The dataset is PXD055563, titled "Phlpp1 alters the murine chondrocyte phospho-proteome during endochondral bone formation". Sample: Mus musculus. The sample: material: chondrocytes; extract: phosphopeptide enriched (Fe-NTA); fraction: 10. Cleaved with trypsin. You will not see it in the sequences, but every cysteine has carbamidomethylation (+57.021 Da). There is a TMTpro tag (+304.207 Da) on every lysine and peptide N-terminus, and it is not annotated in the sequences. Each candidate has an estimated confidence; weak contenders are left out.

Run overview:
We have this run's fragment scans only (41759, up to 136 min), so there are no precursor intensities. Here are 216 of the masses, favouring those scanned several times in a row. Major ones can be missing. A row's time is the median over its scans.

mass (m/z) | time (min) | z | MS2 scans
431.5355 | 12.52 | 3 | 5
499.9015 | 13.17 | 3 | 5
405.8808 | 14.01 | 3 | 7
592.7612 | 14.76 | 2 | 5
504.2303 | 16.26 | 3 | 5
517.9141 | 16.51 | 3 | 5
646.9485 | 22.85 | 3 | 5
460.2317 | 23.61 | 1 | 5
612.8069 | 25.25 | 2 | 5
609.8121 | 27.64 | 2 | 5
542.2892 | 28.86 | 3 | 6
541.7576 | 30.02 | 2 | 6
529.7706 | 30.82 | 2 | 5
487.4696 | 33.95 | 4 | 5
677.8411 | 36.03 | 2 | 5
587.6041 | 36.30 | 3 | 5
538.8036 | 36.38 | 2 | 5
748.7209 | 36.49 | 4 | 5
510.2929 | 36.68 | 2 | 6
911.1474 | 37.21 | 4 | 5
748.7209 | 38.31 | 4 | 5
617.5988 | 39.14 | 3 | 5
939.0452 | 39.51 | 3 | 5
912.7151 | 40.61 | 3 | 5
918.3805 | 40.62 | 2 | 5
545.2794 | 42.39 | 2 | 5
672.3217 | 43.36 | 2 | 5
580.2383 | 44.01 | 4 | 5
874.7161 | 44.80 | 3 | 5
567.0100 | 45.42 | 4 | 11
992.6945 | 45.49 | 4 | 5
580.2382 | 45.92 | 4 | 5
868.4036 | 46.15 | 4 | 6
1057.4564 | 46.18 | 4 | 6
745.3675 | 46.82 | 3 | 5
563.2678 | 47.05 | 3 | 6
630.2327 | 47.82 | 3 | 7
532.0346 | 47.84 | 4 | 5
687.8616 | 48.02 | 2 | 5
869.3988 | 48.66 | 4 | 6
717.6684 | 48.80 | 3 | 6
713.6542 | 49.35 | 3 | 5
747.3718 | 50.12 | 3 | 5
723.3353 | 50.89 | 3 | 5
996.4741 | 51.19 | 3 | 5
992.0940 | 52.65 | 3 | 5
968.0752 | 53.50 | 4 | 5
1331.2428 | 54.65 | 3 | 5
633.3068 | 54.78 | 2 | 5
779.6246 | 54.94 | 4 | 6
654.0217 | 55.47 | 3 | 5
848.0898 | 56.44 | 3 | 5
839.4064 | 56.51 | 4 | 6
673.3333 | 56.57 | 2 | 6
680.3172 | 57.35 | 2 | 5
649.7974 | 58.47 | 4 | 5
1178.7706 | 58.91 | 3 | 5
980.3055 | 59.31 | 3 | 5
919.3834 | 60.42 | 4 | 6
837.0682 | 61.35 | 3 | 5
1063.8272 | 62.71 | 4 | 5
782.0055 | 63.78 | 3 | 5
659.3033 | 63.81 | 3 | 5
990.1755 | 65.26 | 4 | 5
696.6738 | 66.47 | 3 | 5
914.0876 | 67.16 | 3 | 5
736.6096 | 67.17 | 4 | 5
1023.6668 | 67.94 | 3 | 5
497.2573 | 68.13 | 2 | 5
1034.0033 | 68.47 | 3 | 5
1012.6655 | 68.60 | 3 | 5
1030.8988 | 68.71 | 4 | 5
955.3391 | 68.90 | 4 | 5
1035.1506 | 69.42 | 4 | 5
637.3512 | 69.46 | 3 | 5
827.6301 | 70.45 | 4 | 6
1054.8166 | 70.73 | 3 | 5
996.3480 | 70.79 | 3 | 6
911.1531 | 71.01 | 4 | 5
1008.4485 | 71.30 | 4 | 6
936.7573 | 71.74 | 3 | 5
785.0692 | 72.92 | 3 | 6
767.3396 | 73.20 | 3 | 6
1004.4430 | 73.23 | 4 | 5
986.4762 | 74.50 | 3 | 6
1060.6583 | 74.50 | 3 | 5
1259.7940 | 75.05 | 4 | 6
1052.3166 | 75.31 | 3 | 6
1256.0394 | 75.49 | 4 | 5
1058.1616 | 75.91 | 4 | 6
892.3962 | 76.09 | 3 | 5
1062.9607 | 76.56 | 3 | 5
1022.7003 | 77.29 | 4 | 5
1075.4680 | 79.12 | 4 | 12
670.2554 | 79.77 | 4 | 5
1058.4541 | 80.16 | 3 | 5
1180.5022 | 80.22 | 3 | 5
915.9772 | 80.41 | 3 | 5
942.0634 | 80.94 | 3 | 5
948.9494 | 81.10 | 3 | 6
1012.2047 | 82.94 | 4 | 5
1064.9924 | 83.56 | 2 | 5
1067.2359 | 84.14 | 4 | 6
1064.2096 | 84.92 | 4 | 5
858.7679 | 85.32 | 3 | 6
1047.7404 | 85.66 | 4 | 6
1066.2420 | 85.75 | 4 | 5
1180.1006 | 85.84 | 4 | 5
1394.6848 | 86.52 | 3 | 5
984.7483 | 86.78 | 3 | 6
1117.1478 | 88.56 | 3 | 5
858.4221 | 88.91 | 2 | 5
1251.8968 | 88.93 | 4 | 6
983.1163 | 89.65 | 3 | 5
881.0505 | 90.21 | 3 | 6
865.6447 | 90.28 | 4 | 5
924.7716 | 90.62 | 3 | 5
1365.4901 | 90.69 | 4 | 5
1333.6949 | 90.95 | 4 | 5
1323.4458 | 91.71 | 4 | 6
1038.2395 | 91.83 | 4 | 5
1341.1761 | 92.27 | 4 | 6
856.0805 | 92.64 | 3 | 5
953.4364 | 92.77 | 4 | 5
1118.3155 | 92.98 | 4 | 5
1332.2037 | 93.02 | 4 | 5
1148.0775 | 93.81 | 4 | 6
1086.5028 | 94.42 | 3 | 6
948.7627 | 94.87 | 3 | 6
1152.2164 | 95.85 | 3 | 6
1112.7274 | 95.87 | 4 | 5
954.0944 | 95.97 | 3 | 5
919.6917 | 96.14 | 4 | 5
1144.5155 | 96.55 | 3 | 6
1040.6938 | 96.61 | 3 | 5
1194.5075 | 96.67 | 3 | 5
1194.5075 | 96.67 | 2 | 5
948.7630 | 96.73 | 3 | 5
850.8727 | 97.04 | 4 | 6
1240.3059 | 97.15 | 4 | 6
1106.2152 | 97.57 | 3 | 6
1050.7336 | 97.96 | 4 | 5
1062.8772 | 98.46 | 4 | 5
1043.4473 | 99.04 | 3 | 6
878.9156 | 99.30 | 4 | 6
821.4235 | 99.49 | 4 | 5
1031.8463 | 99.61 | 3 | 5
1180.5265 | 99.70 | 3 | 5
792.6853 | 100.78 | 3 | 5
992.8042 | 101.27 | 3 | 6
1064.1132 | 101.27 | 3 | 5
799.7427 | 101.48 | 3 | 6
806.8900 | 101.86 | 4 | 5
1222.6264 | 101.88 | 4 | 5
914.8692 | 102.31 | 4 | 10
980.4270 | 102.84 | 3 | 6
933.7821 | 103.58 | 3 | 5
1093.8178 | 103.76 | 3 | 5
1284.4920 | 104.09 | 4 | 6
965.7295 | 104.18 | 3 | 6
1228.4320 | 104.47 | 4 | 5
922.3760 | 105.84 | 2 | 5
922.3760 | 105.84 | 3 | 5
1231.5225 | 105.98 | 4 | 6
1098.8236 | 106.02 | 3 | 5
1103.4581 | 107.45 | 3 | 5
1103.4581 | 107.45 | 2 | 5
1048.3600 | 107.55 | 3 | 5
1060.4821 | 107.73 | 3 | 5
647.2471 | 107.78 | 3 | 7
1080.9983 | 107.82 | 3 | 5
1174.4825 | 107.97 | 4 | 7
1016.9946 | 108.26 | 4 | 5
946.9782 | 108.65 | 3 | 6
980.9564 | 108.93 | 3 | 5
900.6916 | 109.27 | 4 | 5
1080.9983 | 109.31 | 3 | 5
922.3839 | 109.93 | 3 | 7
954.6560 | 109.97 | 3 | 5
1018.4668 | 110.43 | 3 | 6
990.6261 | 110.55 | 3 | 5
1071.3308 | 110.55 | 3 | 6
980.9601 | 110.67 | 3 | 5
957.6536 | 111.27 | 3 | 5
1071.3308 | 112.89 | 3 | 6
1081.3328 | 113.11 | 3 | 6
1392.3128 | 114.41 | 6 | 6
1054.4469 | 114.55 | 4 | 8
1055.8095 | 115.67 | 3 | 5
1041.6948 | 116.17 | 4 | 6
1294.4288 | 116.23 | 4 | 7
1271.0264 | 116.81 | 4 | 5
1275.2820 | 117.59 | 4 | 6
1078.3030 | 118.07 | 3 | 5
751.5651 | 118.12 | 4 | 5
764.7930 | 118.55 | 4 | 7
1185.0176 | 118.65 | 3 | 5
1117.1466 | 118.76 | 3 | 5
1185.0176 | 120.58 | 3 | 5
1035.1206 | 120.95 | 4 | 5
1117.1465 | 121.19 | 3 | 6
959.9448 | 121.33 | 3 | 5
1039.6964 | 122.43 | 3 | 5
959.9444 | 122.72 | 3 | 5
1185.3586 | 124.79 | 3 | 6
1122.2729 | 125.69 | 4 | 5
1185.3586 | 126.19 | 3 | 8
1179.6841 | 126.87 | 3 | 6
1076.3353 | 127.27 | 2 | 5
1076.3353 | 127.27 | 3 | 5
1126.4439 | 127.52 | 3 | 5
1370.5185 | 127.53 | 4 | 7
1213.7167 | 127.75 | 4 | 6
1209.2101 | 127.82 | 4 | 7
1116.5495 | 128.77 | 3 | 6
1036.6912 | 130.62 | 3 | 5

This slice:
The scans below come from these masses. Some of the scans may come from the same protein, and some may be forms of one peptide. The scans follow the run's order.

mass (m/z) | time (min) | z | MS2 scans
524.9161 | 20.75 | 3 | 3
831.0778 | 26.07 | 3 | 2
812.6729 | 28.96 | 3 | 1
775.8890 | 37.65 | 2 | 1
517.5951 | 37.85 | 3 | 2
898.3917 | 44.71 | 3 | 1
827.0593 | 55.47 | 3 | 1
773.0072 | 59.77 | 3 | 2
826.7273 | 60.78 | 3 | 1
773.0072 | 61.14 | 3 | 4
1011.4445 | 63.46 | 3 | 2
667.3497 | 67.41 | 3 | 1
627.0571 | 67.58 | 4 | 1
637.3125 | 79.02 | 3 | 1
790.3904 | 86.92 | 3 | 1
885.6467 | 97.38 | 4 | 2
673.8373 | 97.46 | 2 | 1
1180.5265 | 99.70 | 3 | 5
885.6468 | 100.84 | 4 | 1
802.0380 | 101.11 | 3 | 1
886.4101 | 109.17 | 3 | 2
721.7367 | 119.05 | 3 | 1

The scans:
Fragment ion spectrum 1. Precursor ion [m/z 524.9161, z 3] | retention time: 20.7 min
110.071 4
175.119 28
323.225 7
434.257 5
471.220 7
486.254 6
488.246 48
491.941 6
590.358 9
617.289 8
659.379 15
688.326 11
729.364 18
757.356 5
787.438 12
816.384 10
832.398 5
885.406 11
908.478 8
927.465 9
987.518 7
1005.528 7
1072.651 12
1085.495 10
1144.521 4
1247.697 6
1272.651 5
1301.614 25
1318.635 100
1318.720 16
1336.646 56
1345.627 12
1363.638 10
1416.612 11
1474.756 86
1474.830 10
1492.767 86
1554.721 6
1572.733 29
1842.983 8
Peak annotations: 175.119 y1; 434.257 b1; 471.220 y4-NH3; 488.246 y4; 590.358 b2; 617.289 y5; 659.379 b3-H3PO4; 688.326 y6; 729.364 a3; 757.356 b3; 787.438 b4-H3PO4; 816.384 y7; 987.518 b6-H3PO4; 1085.495 b6; 1572.733 p
Likeliest peptide: ERS[Phospho]QAEPSER
Conf.: confident
Protein: U4/U6.U5 tri-snRNP-associated protein 1 (Sart1, Q9Z315)

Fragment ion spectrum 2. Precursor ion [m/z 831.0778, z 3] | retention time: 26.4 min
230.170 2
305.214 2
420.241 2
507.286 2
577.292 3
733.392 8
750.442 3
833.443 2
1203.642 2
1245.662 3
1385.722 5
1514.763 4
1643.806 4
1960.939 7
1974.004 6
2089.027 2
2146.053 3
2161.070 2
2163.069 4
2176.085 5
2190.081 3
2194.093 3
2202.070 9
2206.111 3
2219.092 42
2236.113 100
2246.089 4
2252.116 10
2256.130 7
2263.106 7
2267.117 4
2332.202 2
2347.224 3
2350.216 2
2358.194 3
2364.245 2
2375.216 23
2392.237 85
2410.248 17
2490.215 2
Peak annotations: 305.214 whole tag; 420.241 b1; 750.442 y5; 833.443 b4; 1245.662 b7; 1385.722 b9-H3PO4; 1514.763 b10-H3PO4; 1643.806 b11-H3PO4; 1974.004 y15-H3PO4
Likeliest peptide: DRQEQQRAS[Phospho]EEGGGQK
Conf.: fairly confident
Protein: Golgi membrane protein 1 (Golm1, Q91XA2)

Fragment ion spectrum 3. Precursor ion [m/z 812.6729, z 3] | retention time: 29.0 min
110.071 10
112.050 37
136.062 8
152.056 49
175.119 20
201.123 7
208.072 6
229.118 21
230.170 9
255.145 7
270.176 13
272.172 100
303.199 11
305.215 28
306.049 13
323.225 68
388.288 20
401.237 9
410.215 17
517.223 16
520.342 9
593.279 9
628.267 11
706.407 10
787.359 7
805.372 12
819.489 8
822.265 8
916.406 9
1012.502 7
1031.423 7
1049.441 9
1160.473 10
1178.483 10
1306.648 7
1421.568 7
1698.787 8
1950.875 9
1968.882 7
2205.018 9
Peak annotations: no assignments
Likeliest peptide: not identified

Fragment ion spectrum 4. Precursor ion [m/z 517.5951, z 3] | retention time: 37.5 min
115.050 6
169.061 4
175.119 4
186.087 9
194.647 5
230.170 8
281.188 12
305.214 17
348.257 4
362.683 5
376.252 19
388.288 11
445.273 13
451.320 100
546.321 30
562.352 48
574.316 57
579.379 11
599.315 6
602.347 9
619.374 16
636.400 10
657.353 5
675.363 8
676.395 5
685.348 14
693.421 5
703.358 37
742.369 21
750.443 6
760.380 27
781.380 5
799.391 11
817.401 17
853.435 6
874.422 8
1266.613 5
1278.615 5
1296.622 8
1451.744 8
Peak annotations: 115.050 int. GG; 186.087 int. GQ; 305.214 whole tag; 348.257 a1; 376.252 b1; 445.273 b2-H3PO4; 451.320 y1; 562.352 y2-NH3; 574.316 b3-H3PO4; 579.379 y2; 619.374 y3-NH3; 636.400 y3; 676.395 y4-NH3; 693.421 y4; 703.358 b4-H3PO4; 750.443 y5; 760.380 b5-H3PO4; 817.401 b6-H3PO4; 874.422 b7-H3PO4
Likeliest peptide: AS[Phospho]EEGGGQK
Conf.: confident
Protein: Golgi membrane protein 1 (Golm1, Q91XA2)

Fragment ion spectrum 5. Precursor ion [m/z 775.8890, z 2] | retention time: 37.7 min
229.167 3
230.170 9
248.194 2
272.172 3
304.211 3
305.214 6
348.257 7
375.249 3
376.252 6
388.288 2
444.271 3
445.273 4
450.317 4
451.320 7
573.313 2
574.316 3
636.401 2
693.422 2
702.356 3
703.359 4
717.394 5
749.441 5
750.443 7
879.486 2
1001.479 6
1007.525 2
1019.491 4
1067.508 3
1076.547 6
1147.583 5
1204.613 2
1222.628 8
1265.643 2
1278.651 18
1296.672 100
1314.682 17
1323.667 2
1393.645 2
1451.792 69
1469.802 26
Same neutral mass as scan 4, at another charge and at about the same time. Recurring here: that scan's b1, y1, y3, y4 and y5.
Peak annotations: 305.214 whole tag; 348.257 a1; 376.252 b1; 445.273 b2-H3PO4; 451.320 y1; 574.316 b3-H3PO4; 636.401 y3; 693.422 y4; 703.359 b4-H3PO4; 750.443 y5; 879.486 y6
Likeliest peptide: AS[Phospho]EEGGGQK
Conf.: fairly confident
Protein: Golgi membrane protein 1 (Golm1, Q91XA2)

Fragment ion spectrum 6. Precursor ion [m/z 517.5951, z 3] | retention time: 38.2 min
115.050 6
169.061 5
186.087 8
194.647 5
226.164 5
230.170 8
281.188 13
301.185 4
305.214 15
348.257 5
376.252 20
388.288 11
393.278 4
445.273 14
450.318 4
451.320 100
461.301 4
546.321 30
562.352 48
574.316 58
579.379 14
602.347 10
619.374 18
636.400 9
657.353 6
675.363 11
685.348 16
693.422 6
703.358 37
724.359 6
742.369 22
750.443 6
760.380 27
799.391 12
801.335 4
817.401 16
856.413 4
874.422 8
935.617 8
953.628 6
The same precursor as scan 4. The peaks in common include scan 4's b1, y1, y2, y3, y4 and y5.
Peak annotations: 115.050 int. GG; 186.087 int. GQ; 226.164 y1^2; 305.214 whole tag; 348.257 a1; 376.252 b1; 445.273 b2-H3PO4; 451.320 y1; 562.352 y2-NH3; 574.316 b3-H3PO4; 579.379 y2; 619.374 y3-NH3; 636.400 y3; 693.422 y4; 703.358 b4-H3PO4; 750.443 y5; 760.380 b5-H3PO4; 801.335 b4; 817.401 b6-H3PO4; 874.422 b7-H3PO4
Likeliest peptide: AS[Phospho]EEGGGQK
Conf.: confident
Protein: Golgi membrane protein 1 (Golm1, Q91XA2)

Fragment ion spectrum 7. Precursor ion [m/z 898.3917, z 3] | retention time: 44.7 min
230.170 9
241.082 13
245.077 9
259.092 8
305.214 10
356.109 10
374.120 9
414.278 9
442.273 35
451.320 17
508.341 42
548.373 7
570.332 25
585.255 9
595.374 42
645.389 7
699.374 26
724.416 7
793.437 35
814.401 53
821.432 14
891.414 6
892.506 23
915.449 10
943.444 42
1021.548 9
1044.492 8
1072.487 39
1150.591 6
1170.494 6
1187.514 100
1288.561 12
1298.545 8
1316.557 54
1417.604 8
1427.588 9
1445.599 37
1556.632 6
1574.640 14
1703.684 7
Peak annotations: 241.082 int. EE-H2O; 245.077 int. ED; 259.092 int. EE; 305.214 whole tag; 356.109 int. EDE-H2O; 374.120 int. EDE; 414.278 a1; 442.273 b1; 451.320 y1; 508.341 y2; 570.332 b2; 585.255 b7-H2O^2; 595.374 y3; 699.374 b3; 724.416 y4; 793.437 y5-H3PO4; 814.401 b4; 891.414 y5; 892.506 y6-H3PO4; 915.449 a5; 943.444 b5; 1021.548 y7-H3PO4; 1044.492 a6; 1072.487 b6; 1150.591 y8-H3PO4; 1170.494 b7-NH3; 1187.514 b7; 1288.561 a8; 1298.545 b8-H2O; 1316.557 b8; 1417.604 a9; 1427.588 b9-H2O; 1445.599 b9; 1556.632 b10-H2O; 1574.640 b10; 1703.684 b11
Likeliest peptide: HQEDEEDEEEEVS[Phospho]ESGK
Conf.: confident
Protein: Pre-mRNA-splicing factor ATP-dependent RNA helicase DHX16 (Dhx16, Q921Y1)

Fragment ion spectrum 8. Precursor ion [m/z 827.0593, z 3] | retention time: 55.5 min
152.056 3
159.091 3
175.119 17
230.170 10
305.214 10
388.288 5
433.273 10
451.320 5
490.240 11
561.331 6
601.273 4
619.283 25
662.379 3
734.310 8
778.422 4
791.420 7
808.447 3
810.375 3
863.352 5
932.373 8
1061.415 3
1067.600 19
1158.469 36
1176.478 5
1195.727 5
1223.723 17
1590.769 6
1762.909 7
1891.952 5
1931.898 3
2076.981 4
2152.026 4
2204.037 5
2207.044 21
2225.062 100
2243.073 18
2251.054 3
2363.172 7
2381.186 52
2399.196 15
Peak annotations: 159.091 immonium W; 175.119 y1; 305.214 whole tag; 490.240 y3; 601.273 y4-H2O; 619.283 y4; 734.310 y5; 863.352 y6; 932.373 y7-H3PO4
Likeliest peptide: SPTEEKPAS[Phospho]EDEWER at M+1
Conf.: leaning
Could also be: S[Phospho]PTEEKPASEDEWER at M+1 - doubtful
The fragments leave the site open.
Protein: Pre-mRNA-splicing factor ATP-dependent RNA helicase DHX16 (Dhx16, Q921Y1)

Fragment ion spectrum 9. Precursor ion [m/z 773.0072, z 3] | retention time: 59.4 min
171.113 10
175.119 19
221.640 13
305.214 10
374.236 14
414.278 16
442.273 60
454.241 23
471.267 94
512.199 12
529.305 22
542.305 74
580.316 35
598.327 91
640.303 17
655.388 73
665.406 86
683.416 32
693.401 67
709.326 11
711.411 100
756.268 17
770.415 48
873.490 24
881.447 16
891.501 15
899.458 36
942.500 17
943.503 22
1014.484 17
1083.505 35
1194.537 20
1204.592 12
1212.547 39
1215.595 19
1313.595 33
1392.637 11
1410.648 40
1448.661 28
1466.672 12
Peak annotations: 175.119 y1; 221.640 b1^2; 305.214 whole tag; 414.278 a1; 442.273 b1; 454.241 y4-NH3; 471.267 y4; 529.305 b2; 542.305 y5; 598.327 b3-H3PO4; 655.388 y6; 711.411 b4-H3PO4; 770.415 y7; 881.447 y8-H2O; 899.458 y8; 1014.484 y9; 1083.505 y10-H3PO4; 1212.547 y11-H3PO4; 1313.595 y12-H3PO4; 1410.648 y13-H3PO4
Likeliest peptide: HSS[Phospho]LPTES[Phospho]DEDIAPAQR
Conf.: fairly confident
Protein: AP-3 complex subunit delta-1 (Ap3d1, O54774)

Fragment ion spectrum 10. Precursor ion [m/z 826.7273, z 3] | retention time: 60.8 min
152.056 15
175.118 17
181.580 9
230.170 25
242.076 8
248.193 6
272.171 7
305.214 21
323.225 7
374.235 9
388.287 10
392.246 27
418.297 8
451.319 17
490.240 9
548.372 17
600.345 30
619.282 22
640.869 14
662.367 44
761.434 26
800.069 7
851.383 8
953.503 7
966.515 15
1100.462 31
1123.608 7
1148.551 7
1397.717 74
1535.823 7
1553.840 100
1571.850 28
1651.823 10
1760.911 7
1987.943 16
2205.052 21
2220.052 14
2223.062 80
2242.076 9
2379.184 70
Peak annotations: 175.118 y1; 305.214 whole tag; 392.246 b1; 490.240 y3; 619.282 y4; 640.869 b6^2; 1100.462 y9-H3PO4
Likeliest peptide: SPTEEKPAS[Phospho]EDEWER
Conf.: fairly confident
Protein: Pre-mRNA-splicing factor ATP-dependent RNA helicase DHX16 (Dhx16, Q921Y1)

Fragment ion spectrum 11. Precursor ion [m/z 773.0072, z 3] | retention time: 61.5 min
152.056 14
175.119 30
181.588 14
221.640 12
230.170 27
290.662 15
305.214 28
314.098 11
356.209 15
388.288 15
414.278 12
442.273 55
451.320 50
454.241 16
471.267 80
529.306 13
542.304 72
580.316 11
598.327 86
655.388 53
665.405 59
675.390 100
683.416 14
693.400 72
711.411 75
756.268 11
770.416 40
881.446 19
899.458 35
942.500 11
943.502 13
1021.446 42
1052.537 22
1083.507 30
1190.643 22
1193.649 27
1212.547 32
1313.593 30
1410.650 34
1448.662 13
The same precursor as scan 9, but 2 min later. The peaks in common include that scan's b1^2, b2, y1, y4, y5, y6, y7 and y8.
Peak annotations: 175.119 y1; 221.640 b1^2; 305.214 whole tag; 356.209 b4-H3PO4^2; 414.278 a1; 442.273 b1; 454.241 y4-NH3; 471.267 y4; 529.306 b2; 542.304 y5; 598.327 b3-H3PO4; 655.388 y6; 711.411 b4-H3PO4; 770.416 y7; 881.446 y8-H2O; 899.458 y8; 1083.507 y10-H3PO4; 1212.547 y11-H3PO4; 1313.593 y12-H3PO4; 1410.650 y13-H3PO4
Likeliest peptide: HSS[Phospho]LPTES[Phospho]DEDIAPAQR
Conf.: fairly confident
Protein: AP-3 complex subunit delta-1 (Ap3d1, O54774)

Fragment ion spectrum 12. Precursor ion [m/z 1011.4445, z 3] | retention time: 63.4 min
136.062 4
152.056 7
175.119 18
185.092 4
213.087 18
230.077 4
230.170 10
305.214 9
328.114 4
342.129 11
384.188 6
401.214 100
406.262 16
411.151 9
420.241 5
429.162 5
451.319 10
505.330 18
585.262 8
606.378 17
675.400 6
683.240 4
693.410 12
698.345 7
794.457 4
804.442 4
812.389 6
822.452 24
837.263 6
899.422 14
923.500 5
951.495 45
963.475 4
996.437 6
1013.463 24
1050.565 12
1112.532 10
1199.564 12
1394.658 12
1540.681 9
Peak annotations: 175.119 y1; 185.092 int. DP-CO; 213.087 int. DP; 230.077 int. ND; 305.214 whole tag; 328.114 int. DDP; 342.129 int. PDE; 384.188 y3-NH3; 401.214 y3; 406.262 b1; 429.162 int. PDES; 505.330 b2; 585.262 y5-H3PO4; 606.378 b3; 675.400 b4-H2O; 683.240 y5; 693.410 b4; 698.345 y6-H3PO4; 794.457 a5; 804.442 b5-H2O; 812.389 y7-H3PO4; 822.452 b5; 899.422 y8-H3PO4; 923.500 a6; 951.495 b6; 1013.463 y9-H3PO4; 1050.565 b7; 1112.532 y10-H3PO4; 1199.564 y11-H3PO4; 1394.658 b10; 1540.681 y14-H3PO4
Likeliest peptide: TVTSEEVNDDPDESVNSNIS[Phospho]DPER
Conf.: confident
Protein: Transcription factor TFIIIB component B'' homolog (Bdp1, Q571C7)

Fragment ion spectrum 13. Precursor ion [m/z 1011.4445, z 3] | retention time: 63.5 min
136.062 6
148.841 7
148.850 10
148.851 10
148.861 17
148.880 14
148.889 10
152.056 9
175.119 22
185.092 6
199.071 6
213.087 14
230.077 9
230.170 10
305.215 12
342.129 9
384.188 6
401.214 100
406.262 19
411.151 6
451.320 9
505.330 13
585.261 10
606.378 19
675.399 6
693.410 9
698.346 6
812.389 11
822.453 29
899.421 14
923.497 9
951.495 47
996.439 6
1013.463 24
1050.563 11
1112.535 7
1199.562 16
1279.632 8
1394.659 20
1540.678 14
The same precursor as scan 12 and at about the same time. Recurring here: that scan's b3, b4, b5, b6, b7, b10, y1 and y3.
Peak annotations: 175.119 y1; 185.092 int. DP-CO; 213.087 int. DP; 230.077 int. ND; 305.215 whole tag; 342.129 int. PDE; 384.188 y3-NH3; 401.214 y3; 406.262 b1; 505.330 b2; 585.261 y5-H3PO4; 606.378 b3; 675.399 b4-H2O; 693.410 b4; 698.346 y6-H3PO4; 812.389 y7-H3PO4; 822.453 b5; 899.421 y8-H3PO4; 923.497 a6; 951.495 b6; 1013.463 y9-H3PO4; 1050.563 b7; 1112.535 y10-H3PO4; 1199.562 y11-H3PO4; 1279.632 b9; 1394.659 b10; 1540.678 y14-H3PO4
Likeliest peptide: TVTSEEVNDDPDESVNSNIS[Phospho]DPER
Conf.: confident
Protein: Transcription factor TFIIIB component B'' homolog (Bdp1, Q571C7)

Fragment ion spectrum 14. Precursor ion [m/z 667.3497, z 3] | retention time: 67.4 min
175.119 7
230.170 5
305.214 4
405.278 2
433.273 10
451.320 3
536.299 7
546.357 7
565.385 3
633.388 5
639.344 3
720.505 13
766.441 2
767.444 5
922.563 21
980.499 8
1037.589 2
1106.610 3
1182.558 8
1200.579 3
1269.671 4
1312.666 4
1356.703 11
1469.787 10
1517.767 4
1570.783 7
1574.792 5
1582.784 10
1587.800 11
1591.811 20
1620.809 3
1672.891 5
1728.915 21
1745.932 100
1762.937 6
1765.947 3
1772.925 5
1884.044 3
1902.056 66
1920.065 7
Peak annotations: 175.119 y1; 305.214 whole tag; 405.278 a1; 433.273 b1; 546.357 b2; 633.388 b3; 720.505 y3; 922.563 y5; 980.499 b6-H3PO4; 1037.589 y6; 1106.610 y7-H3PO4; 1182.558 b8-H3PO4; 1269.671 y8-H3PO4; 1356.703 y9-H3PO4; 1469.787 y10-H3PO4
Likeliest peptide: QLSYS[Phospho]DSDLKR
Conf.: confident
Protein: Protein tyrosine phosphatase domain-containing protein 1 (Ptpdc1, Q6NZK8)

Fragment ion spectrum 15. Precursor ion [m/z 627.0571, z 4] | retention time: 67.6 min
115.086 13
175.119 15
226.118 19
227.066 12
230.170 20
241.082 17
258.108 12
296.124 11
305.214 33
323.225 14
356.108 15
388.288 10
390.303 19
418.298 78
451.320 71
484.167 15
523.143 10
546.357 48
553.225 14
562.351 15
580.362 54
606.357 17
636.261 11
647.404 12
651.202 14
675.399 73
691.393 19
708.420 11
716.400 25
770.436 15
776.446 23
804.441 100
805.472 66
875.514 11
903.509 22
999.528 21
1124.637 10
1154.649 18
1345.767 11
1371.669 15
Peak annotations: 226.118 int. PQ; 258.108 int. QE; 305.214 whole tag; 390.303 a1; 418.298 b1; 451.320 y1; 523.143 int. PS[Phospho]EE; 546.357 b2; 562.351 y2-H2O; 580.362 y2; 647.404 a3; 651.202 int. PS[Phospho]EEQ; 675.399 b3; 691.393 y3-NH3; 708.420 y3; 776.446 a4; 804.441 b4; 805.472 y4; 875.514 a5; 903.509 b5
Likeliest peptide: LQEEVPS[Phospho]EEQM[Oxidation]PQEK
Conf.: confident
Protein: Golgi membrane protein 1 (Golm1, Q91XA2)

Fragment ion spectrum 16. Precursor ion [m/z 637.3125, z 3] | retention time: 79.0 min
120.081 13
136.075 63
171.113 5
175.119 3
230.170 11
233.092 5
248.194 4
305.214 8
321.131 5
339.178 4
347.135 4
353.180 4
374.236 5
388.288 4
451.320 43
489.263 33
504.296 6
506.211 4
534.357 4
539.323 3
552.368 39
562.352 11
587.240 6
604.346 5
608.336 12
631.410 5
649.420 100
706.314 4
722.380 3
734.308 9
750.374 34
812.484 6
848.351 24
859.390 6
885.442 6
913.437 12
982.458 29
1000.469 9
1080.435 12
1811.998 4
Peak annotations: 120.081 immonium F; 136.075 immonium Y; 305.214 whole tag; 451.320 y1; 489.263 b2-H3PO4; 534.357 y2-H2O; 552.368 y2; 587.240 b2; 631.410 y3-H2O; 649.420 y3; 706.314 a3; 734.308 b3; 750.374 b4-H3PO4; 812.484 y4; 848.351 b4; 913.437 b5-H3PO4; 1000.469 b6-H3PO4; 1080.435 b6-H2O
Likeliest peptide: S[Phospho]DFNYSYPTK
Conf.: confident
Protein: Sodium-coupled neutral amino acid symporter 2 (Slc38a2, Q8CFE6)

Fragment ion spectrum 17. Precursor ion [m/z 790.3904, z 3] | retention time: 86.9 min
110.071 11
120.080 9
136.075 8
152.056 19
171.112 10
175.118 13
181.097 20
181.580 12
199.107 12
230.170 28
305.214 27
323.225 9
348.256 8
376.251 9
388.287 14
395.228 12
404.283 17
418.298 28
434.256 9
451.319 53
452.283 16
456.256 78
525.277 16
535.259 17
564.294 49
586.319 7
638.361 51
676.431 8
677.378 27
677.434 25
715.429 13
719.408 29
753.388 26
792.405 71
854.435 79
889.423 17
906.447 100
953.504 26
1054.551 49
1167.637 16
Peak annotations: 171.112 int. PT-CO; 175.118 y1; 181.097 int. PT-H2O; 199.107 int. PT; 305.214 whole tag; 456.256 y4; 525.277 y5-H3PO4; 564.294 b3; 638.361 y6-H3PO4; 677.378 b4; 753.388 y7-H3PO4; 792.405 b5; 854.435 y8-H3PO4; 889.423 b6-NH3; 906.447 b6; 953.504 y9-H3PO4; 1054.551 y10-H3PO4; 1167.637 y11-H3PO4
Likeliest peptide: GSDIDNPTLTVTDIS[Phospho]PPSR
Conf.: confident
Protein: Mitogen-activated protein kinase kinase kinase 2 (Map3k2, Q61083)

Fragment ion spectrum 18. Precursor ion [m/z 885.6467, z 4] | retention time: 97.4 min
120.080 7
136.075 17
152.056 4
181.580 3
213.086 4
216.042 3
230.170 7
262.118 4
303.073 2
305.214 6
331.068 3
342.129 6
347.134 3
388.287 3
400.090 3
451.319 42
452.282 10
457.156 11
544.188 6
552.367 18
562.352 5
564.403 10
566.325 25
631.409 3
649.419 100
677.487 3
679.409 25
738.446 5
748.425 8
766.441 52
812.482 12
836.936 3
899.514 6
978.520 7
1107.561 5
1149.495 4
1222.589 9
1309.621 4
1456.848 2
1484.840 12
Peak annotations: 120.080 immonium F; 136.075 immonium Y; 213.086 int. PD; 262.118 int. FN; 303.073 int. S[Phospho]Y-CO; 305.214 whole tag; 331.068 int. S[Phospho]Y; 342.129 int. PDE; 451.319 y1; 452.282 b1; 457.156 int. PDED; 544.188 int. PDEDS; 552.367 y2; 566.325 b2; 631.409 y3-H2O; 649.419 y3; 679.409 b3; 738.446 a4; 748.425 b4-H2O; 766.441 b4; 812.482 y4; 899.514 y5; 978.520 b6; 1107.561 b7; 1222.589 b8; 1309.621 b9
Likeliest peptide: FNISPDEDSSS[Phospho]YSSNSDFNYSYPTK
Conf.: doubtful
Could also be: FNISPDEDSS[Phospho]SYSSNSDFNYSYPTK - doubtful; FNISPDEDSSSYSSNS[Phospho]DFNYSYPTK - doubtful; FNISPDEDSSSYS[Phospho]SNSDFNYSYPTK - doubtful
The fragments leave the site open.
Protein: Sodium-coupled neutral amino acid symporter 2 (Slc38a2, Q8CFE6), if the peptide is right

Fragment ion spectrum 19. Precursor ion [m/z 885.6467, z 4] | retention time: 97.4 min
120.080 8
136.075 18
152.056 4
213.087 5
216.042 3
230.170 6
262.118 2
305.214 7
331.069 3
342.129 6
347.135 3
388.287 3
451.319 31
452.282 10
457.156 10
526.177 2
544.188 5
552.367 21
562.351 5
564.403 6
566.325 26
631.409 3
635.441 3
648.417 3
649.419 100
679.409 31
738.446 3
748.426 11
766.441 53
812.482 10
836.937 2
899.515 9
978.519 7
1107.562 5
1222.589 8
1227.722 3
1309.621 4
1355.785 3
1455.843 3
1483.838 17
Peak annotations: 120.080 immonium F; 136.075 immonium Y; 213.087 int. PD; 262.118 int. FN; 305.214 whole tag; 331.069 int. S[Phospho]Y; 342.129 int. PDE; 451.319 y1; 452.282 b1; 457.156 int. PDED; 544.188 int. PDEDS; 552.367 y2; 566.325 b2; 631.409 y3-H2O; 649.419 y3; 679.409 b3; 738.446 a4; 748.426 b4-H2O; 766.441 b4; 812.482 y4; 899.515 y5; 978.519 b6; 1107.562 b7; 1222.589 b8; 1309.621 b9
Likeliest peptide: FNISPDEDSSS[Phospho]YSSNSDFNYSYPTK
Conf.: doubtful
Could also be: FNISPDEDSS[Phospho]SYSSNSDFNYSYPTK - doubtful; FNISPDEDSSSYSSNS[Phospho]DFNYSYPTK - doubtful; FNISPDEDSSSYS[Phospho]SNSDFNYSYPTK - doubtful
The fragments leave the site open.
Protein: Sodium-coupled neutral amino acid symporter 2 (Slc38a2, Q8CFE6), if the peptide is right

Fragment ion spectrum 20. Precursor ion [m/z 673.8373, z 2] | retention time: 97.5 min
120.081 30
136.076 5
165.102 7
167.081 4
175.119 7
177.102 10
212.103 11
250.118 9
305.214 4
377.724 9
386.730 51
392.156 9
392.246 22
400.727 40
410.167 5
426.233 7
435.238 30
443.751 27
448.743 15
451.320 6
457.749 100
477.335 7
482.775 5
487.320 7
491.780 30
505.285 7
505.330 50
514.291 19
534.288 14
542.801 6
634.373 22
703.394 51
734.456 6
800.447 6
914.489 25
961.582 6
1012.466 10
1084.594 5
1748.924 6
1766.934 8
Peak annotations: no assignments
Likeliest peptide: unidentified

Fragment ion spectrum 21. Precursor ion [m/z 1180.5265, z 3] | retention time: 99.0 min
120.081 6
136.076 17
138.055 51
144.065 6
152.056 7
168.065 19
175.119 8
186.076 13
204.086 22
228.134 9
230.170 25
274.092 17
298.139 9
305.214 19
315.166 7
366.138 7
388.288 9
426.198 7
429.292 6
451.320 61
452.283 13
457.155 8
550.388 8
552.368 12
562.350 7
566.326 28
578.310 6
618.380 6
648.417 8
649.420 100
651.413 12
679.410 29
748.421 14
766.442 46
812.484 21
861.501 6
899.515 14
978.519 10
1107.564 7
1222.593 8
Peak annotations: 120.081 immonium F; 136.076 immonium Y; 228.134 int. NI; 305.214 whole tag; 315.166 int. NIS; 451.320 y1; 452.283 b1; 457.155 int. PDED; 552.368 y2; 566.326 b2; 649.420 y3; 651.413 a3; 679.410 b3; 766.442 b4; 812.484 y4; 899.515 y5; 978.519 b6; 1107.564 b7; 1222.593 b8
Likeliest peptide: FNISPDEDS[Phospho]SSYSSNSDFNYSYPTK
Conf.: doubtful
Could also be: FNISPDEDSS[Phospho]SYSSNSDFNYSYPTK - doubtful; FNISPDEDSSSYSSNS[Phospho]DFNYSYPTK - doubtful; FNISPDEDSSS[Phospho]YSSNSDFNYSYPTK - doubtful
The fragments leave the site open.
Protein: Sodium-coupled neutral amino acid symporter 2 (Slc38a2, Q8CFE6), if the peptide is right

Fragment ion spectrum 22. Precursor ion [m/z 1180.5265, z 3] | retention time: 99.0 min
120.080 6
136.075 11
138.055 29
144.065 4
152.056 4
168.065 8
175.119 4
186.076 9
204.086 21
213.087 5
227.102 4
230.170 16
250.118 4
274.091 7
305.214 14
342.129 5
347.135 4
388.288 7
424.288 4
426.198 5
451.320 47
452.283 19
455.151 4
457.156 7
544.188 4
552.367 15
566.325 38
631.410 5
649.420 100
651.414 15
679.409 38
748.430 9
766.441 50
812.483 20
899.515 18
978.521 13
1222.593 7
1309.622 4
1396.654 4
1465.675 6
Peak annotations: 120.080 immonium F; 136.075 immonium Y; 213.087 int. PD; 305.214 whole tag; 342.129 int. PDE; 424.288 a1; 451.320 y1; 452.283 b1; 457.156 int. PDED; 544.188 int. PDEDS; 552.367 y2; 566.325 b2; 631.410 y3-H2O; 649.420 y3; 651.414 a3; 679.409 b3; 748.430 b4-H2O; 766.441 b4; 812.483 y4; 899.515 y5; 978.521 b6; 1222.593 b8; 1309.622 b9; 1396.654 b10; 1465.675 b11-H3PO4
Likeliest peptide: FNISPDEDSSS[Phospho]YSSNSDFNYSYPTK
Conf.: doubtful
Could also be: FNISPDEDSSSYSSNS[Phospho]DFNYSYPTK - doubtful; FNISPDEDSSSYS[Phospho]SNSDFNYSYPTK - doubtful; FNISPDEDSSSYSS[Phospho]NSDFNYSYPTK - doubtful
The fragments leave the site open.
Protein: Sodium-coupled neutral amino acid symporter 2 (Slc38a2, Q8CFE6), if the peptide is right

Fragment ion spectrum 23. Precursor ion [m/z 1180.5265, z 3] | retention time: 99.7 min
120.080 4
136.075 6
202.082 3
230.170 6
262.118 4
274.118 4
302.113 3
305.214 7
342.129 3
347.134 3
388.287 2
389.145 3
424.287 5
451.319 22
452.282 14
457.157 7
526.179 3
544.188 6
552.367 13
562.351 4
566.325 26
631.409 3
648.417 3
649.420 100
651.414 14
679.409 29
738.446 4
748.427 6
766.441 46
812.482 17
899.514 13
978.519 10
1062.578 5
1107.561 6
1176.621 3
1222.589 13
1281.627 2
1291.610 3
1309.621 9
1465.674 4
Peak annotations: 120.080 immonium F; 136.075 immonium Y; 202.082 int. SN; 262.118 int. FN; 305.214 whole tag; 342.129 int. PDE; 424.287 a1; 451.319 y1; 452.282 b1; 457.157 int. PDED; 544.188 int. PDEDS; 552.367 y2; 566.325 b2; 631.409 y3-H2O; 649.420 y3; 651.414 a3; 679.409 b3; 738.446 a4; 748.427 b4-H2O; 766.441 b4; 812.482 y4; 899.514 y5; 978.519 b6; 1062.578 y6; 1107.561 b7; 1176.621 y7; 1222.589 b8; 1281.627 a9; 1291.610 b9-H2O; 1309.621 b9; 1465.674 b11-H3PO4
Likeliest peptide: FNISPDEDSSS[Phospho]YSSNSDFNYSYPTK
Conf.: doubtful
Could also be: FNISPDEDSSSYSSNS[Phospho]DFNYSYPTK - doubtful; FNISPDEDSS[Phospho]SYSSNSDFNYSYPTK - doubtful; FNISPDEDSSSYS[Phospho]SNSDFNYSYPTK - doubtful
The fragments leave the site open.
Protein: Sodium-coupled neutral amino acid symporter 2 (Slc38a2, Q8CFE6), if the peptide is right

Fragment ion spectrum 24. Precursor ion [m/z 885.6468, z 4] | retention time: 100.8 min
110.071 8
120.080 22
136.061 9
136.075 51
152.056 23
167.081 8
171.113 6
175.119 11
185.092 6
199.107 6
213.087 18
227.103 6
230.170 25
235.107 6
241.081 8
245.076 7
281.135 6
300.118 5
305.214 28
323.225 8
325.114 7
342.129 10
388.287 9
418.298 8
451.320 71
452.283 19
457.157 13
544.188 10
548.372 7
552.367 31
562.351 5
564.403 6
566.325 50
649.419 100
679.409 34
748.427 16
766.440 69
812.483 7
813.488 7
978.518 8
Peak annotations: 120.080 immonium F; 136.075 immonium Y; 167.081 int. SP-H2O; 171.113 int. PT-CO; 185.092 int. SP; 199.107 int. PT; 213.087 int. PD; 245.076 int. DE; 300.118 int. SPD; 305.214 whole tag; 342.129 int. PDE; 451.320 y1; 452.283 b1; 457.157 int. PDED; 544.188 int. PDEDS; 552.367 y2; 566.325 b2; 649.419 y3; 679.409 b3; 748.427 b4-H2O; 766.440 b4; 812.483 y4; 813.488 y4+i; 978.518 b6
Likeliest peptide: FNISPDEDSSSYSSNSDFNYS[Phospho]YPTK
Conf.: doubtful
Could also be: FNISPDEDS[Phospho]SSYSSNSDFNYSYPTK - doubtful; FNISPDEDSS[Phospho]SYSSNSDFNYSYPTK - doubtful; FNISPDEDSSS[Phospho]YSSNSDFNYSYPTK - doubtful
The fragments leave the site open.
Protein: Sodium-coupled neutral amino acid symporter 2 (Slc38a2, Q8CFE6), if the peptide is right

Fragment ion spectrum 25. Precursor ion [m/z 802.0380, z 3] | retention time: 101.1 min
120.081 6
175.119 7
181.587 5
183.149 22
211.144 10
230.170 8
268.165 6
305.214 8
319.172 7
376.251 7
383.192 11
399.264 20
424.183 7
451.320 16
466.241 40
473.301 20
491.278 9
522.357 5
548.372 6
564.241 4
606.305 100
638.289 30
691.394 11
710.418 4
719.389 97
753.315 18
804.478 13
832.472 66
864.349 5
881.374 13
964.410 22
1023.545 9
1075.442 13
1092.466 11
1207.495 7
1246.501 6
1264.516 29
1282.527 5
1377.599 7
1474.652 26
Peak annotations: 120.081 immonium F; 175.119 y1; 183.149 int. LP-CO; 211.144 int. LP; 268.165 int. PLG; 305.214 whole tag; 319.172 y3; 376.251 b1; 383.192 int. PLGD; 466.241 y4; 491.278 b2; 564.241 y5-NH3; 606.305 b3; 638.289 y6; 691.394 a4; 719.389 b4; 753.315 y7; 804.478 a5; 832.472 b5; 864.349 y8-NH3; 881.374 y8; 964.410 y9-H3PO4; 1092.466 y10-H3PO4; 1207.495 y11-H3PO4; 1264.516 y12-H3PO4; 1377.599 y13-H3PO4; 1474.652 y14-H3PO4
Likeliest peptide: ADDLLPLGDQT[Phospho]QDGDFGSR
Conf.: confident
Protein: U4/U6.U5 tri-snRNP-associated protein 1 (Sart1, Q9Z315)

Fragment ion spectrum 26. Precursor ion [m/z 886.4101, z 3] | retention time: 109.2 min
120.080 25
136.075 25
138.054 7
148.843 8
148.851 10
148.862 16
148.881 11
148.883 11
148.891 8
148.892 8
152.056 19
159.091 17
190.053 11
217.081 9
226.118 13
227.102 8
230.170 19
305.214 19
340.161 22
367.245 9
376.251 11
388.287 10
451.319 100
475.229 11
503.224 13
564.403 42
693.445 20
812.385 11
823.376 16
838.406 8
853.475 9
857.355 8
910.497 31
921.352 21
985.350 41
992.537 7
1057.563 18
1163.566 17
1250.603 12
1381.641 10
Peak annotations: 136.075 immonium Y; 159.091 immonium W; 305.214 whole tag; 812.385 b5-H2O; 838.406 y8; 992.537 b7-H3PO4; 1163.566 y11; 1250.603 y12; 1381.641 y13
Likeliest peptide: SVTGT[Phospho]PYWMSPEVISGEGYGR
Conf.: doubtful
Could also be: S[Phospho]VTGTPYWMSPEVISGEGYGR - doubtful; SVT[Phospho]GTPYWMSPEVISGEGYGR - doubtful
The fragments leave the site open.
Protein: Mitogen-activated protein kinase kinase kinase 2 (Map3k2, Q61083) (or a close relative), if the peptide is right

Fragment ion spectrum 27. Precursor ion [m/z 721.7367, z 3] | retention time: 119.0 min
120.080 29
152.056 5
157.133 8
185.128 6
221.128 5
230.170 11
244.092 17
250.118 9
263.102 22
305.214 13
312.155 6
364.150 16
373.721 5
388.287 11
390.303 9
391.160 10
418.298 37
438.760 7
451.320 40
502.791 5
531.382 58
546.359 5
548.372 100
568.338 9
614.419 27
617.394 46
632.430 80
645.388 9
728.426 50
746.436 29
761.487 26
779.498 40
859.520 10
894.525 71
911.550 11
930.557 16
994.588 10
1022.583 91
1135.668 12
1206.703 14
Peak annotations: 120.080 immonium F; 157.133 int. LA-CO; 185.128 int. LA; 244.092 int. DQ; 263.102 int. FD; 305.214 whole tag; 364.150 int. TFD; 373.721 y4-H3PO4^2; 390.303 a1; 391.160 int. FDQ; 418.298 b1; 451.320 y1; 531.382 b2; 548.372 y2; 614.419 b3-H2O; 617.394 y3-H3PO4; 632.430 b3; 746.436 y4-H3PO4; 761.487 b4-H2O; 779.498 b4; 859.520 y5-H3PO4; 894.525 b5; 930.557 y6-H3PO4; 994.588 a6; 1022.583 b6; 1135.668 b7; 1206.703 b8
Likeliest peptide: ILTFDQLALES[Phospho]PK
Conf.: confident
Protein: Large ribosomal subunit protein eL18 (Rpl18, P35980)

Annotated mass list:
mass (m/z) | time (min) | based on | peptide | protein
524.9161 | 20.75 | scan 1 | ERS[Phospho]QAEPSER | Sart1
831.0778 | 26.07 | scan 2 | DRQEQQRAS[Phospho]EEGGGQK | Golm1
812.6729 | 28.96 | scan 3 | unlabelled | -
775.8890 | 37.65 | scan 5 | AS[Phospho]EEGGGQK | Golm1
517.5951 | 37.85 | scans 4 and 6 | AS[Phospho]EEGGGQK | Golm1
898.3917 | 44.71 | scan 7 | HQEDEEDEEEEVS[Phospho]ESGK | Dhx16
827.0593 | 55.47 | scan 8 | SPTEEKPAS[Phospho]EDEWER at M+1 (site uncertain) | Dhx16
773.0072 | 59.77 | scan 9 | HSS[Phospho]LPTES[Phospho]DEDIAPAQR | Ap3d1
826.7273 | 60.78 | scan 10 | SPTEEKPAS[Phospho]EDEWER | Dhx16
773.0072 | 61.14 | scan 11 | HSS[Phospho]LPTES[Phospho]DEDIAPAQR | Ap3d1
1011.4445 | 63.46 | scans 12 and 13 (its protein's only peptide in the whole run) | TVTSEEVNDDPDESVNSNIS[Phospho]DPER | Bdp1 (rests on one peptide)
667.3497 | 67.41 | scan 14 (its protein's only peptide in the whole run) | QLSYS[Phospho]DSDLKR | Ptpdc1 (rests on one peptide)
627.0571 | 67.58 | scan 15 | LQEEVPS[Phospho]EEQM[Oxidation]PQEK | Golm1
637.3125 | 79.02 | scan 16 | S[Phospho]DFNYSYPTK | Slc38a2
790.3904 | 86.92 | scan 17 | GSDIDNPTLTVTDIS[Phospho]PPSR | Map3k2
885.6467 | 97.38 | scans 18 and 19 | FNISPDEDSSS[Phospho]YSSNSDFNYSYPTK (only a guess) | Slc38a2, if the peptide is right
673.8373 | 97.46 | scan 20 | unlabelled | -
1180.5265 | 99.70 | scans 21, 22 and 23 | FNISPDEDSSS[Phospho]YSSNSDFNYSYPTK (only a guess) | Slc38a2, if the peptide is right
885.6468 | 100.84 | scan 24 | FNISPDEDSSSYSSNSDFNYS[Phospho]YPTK (only a guess) | Slc38a2, if the peptide is right
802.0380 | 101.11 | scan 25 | ADDLLPLGDQT[Phospho]QDGDFGSR | Sart1
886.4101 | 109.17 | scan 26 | SVTGT[Phospho]PYWMSPEVISGEGYGR (only a guess) | Map3k2 (or a close relative), if the peptide is right
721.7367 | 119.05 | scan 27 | ILTFDQLALES[Phospho]PK | Rpl18

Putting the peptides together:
- Scans 1 and 25: 2 peptides of U4/U6.U5 tri-snRNP-associated protein 1 (Sart1, Q9Z315). These scans cover residues 82-91 and 420-438 of its 806 residues.
- Scans 2, 4, 5, 6 and 15: 3 peptides of Golgi membrane protein 1 (Golm1, Q91XA2). These scans cover residues 207-221 and 311-326 of its 393 residues.
- Scans 7, 8 and 10: 2 peptides of Pre-mRNA-splicing factor ATP-dependent RNA helicase DHX16 (Dhx16, Q921Y1). These scans cover residues 131-147 and 155-169 of its 1044 residues.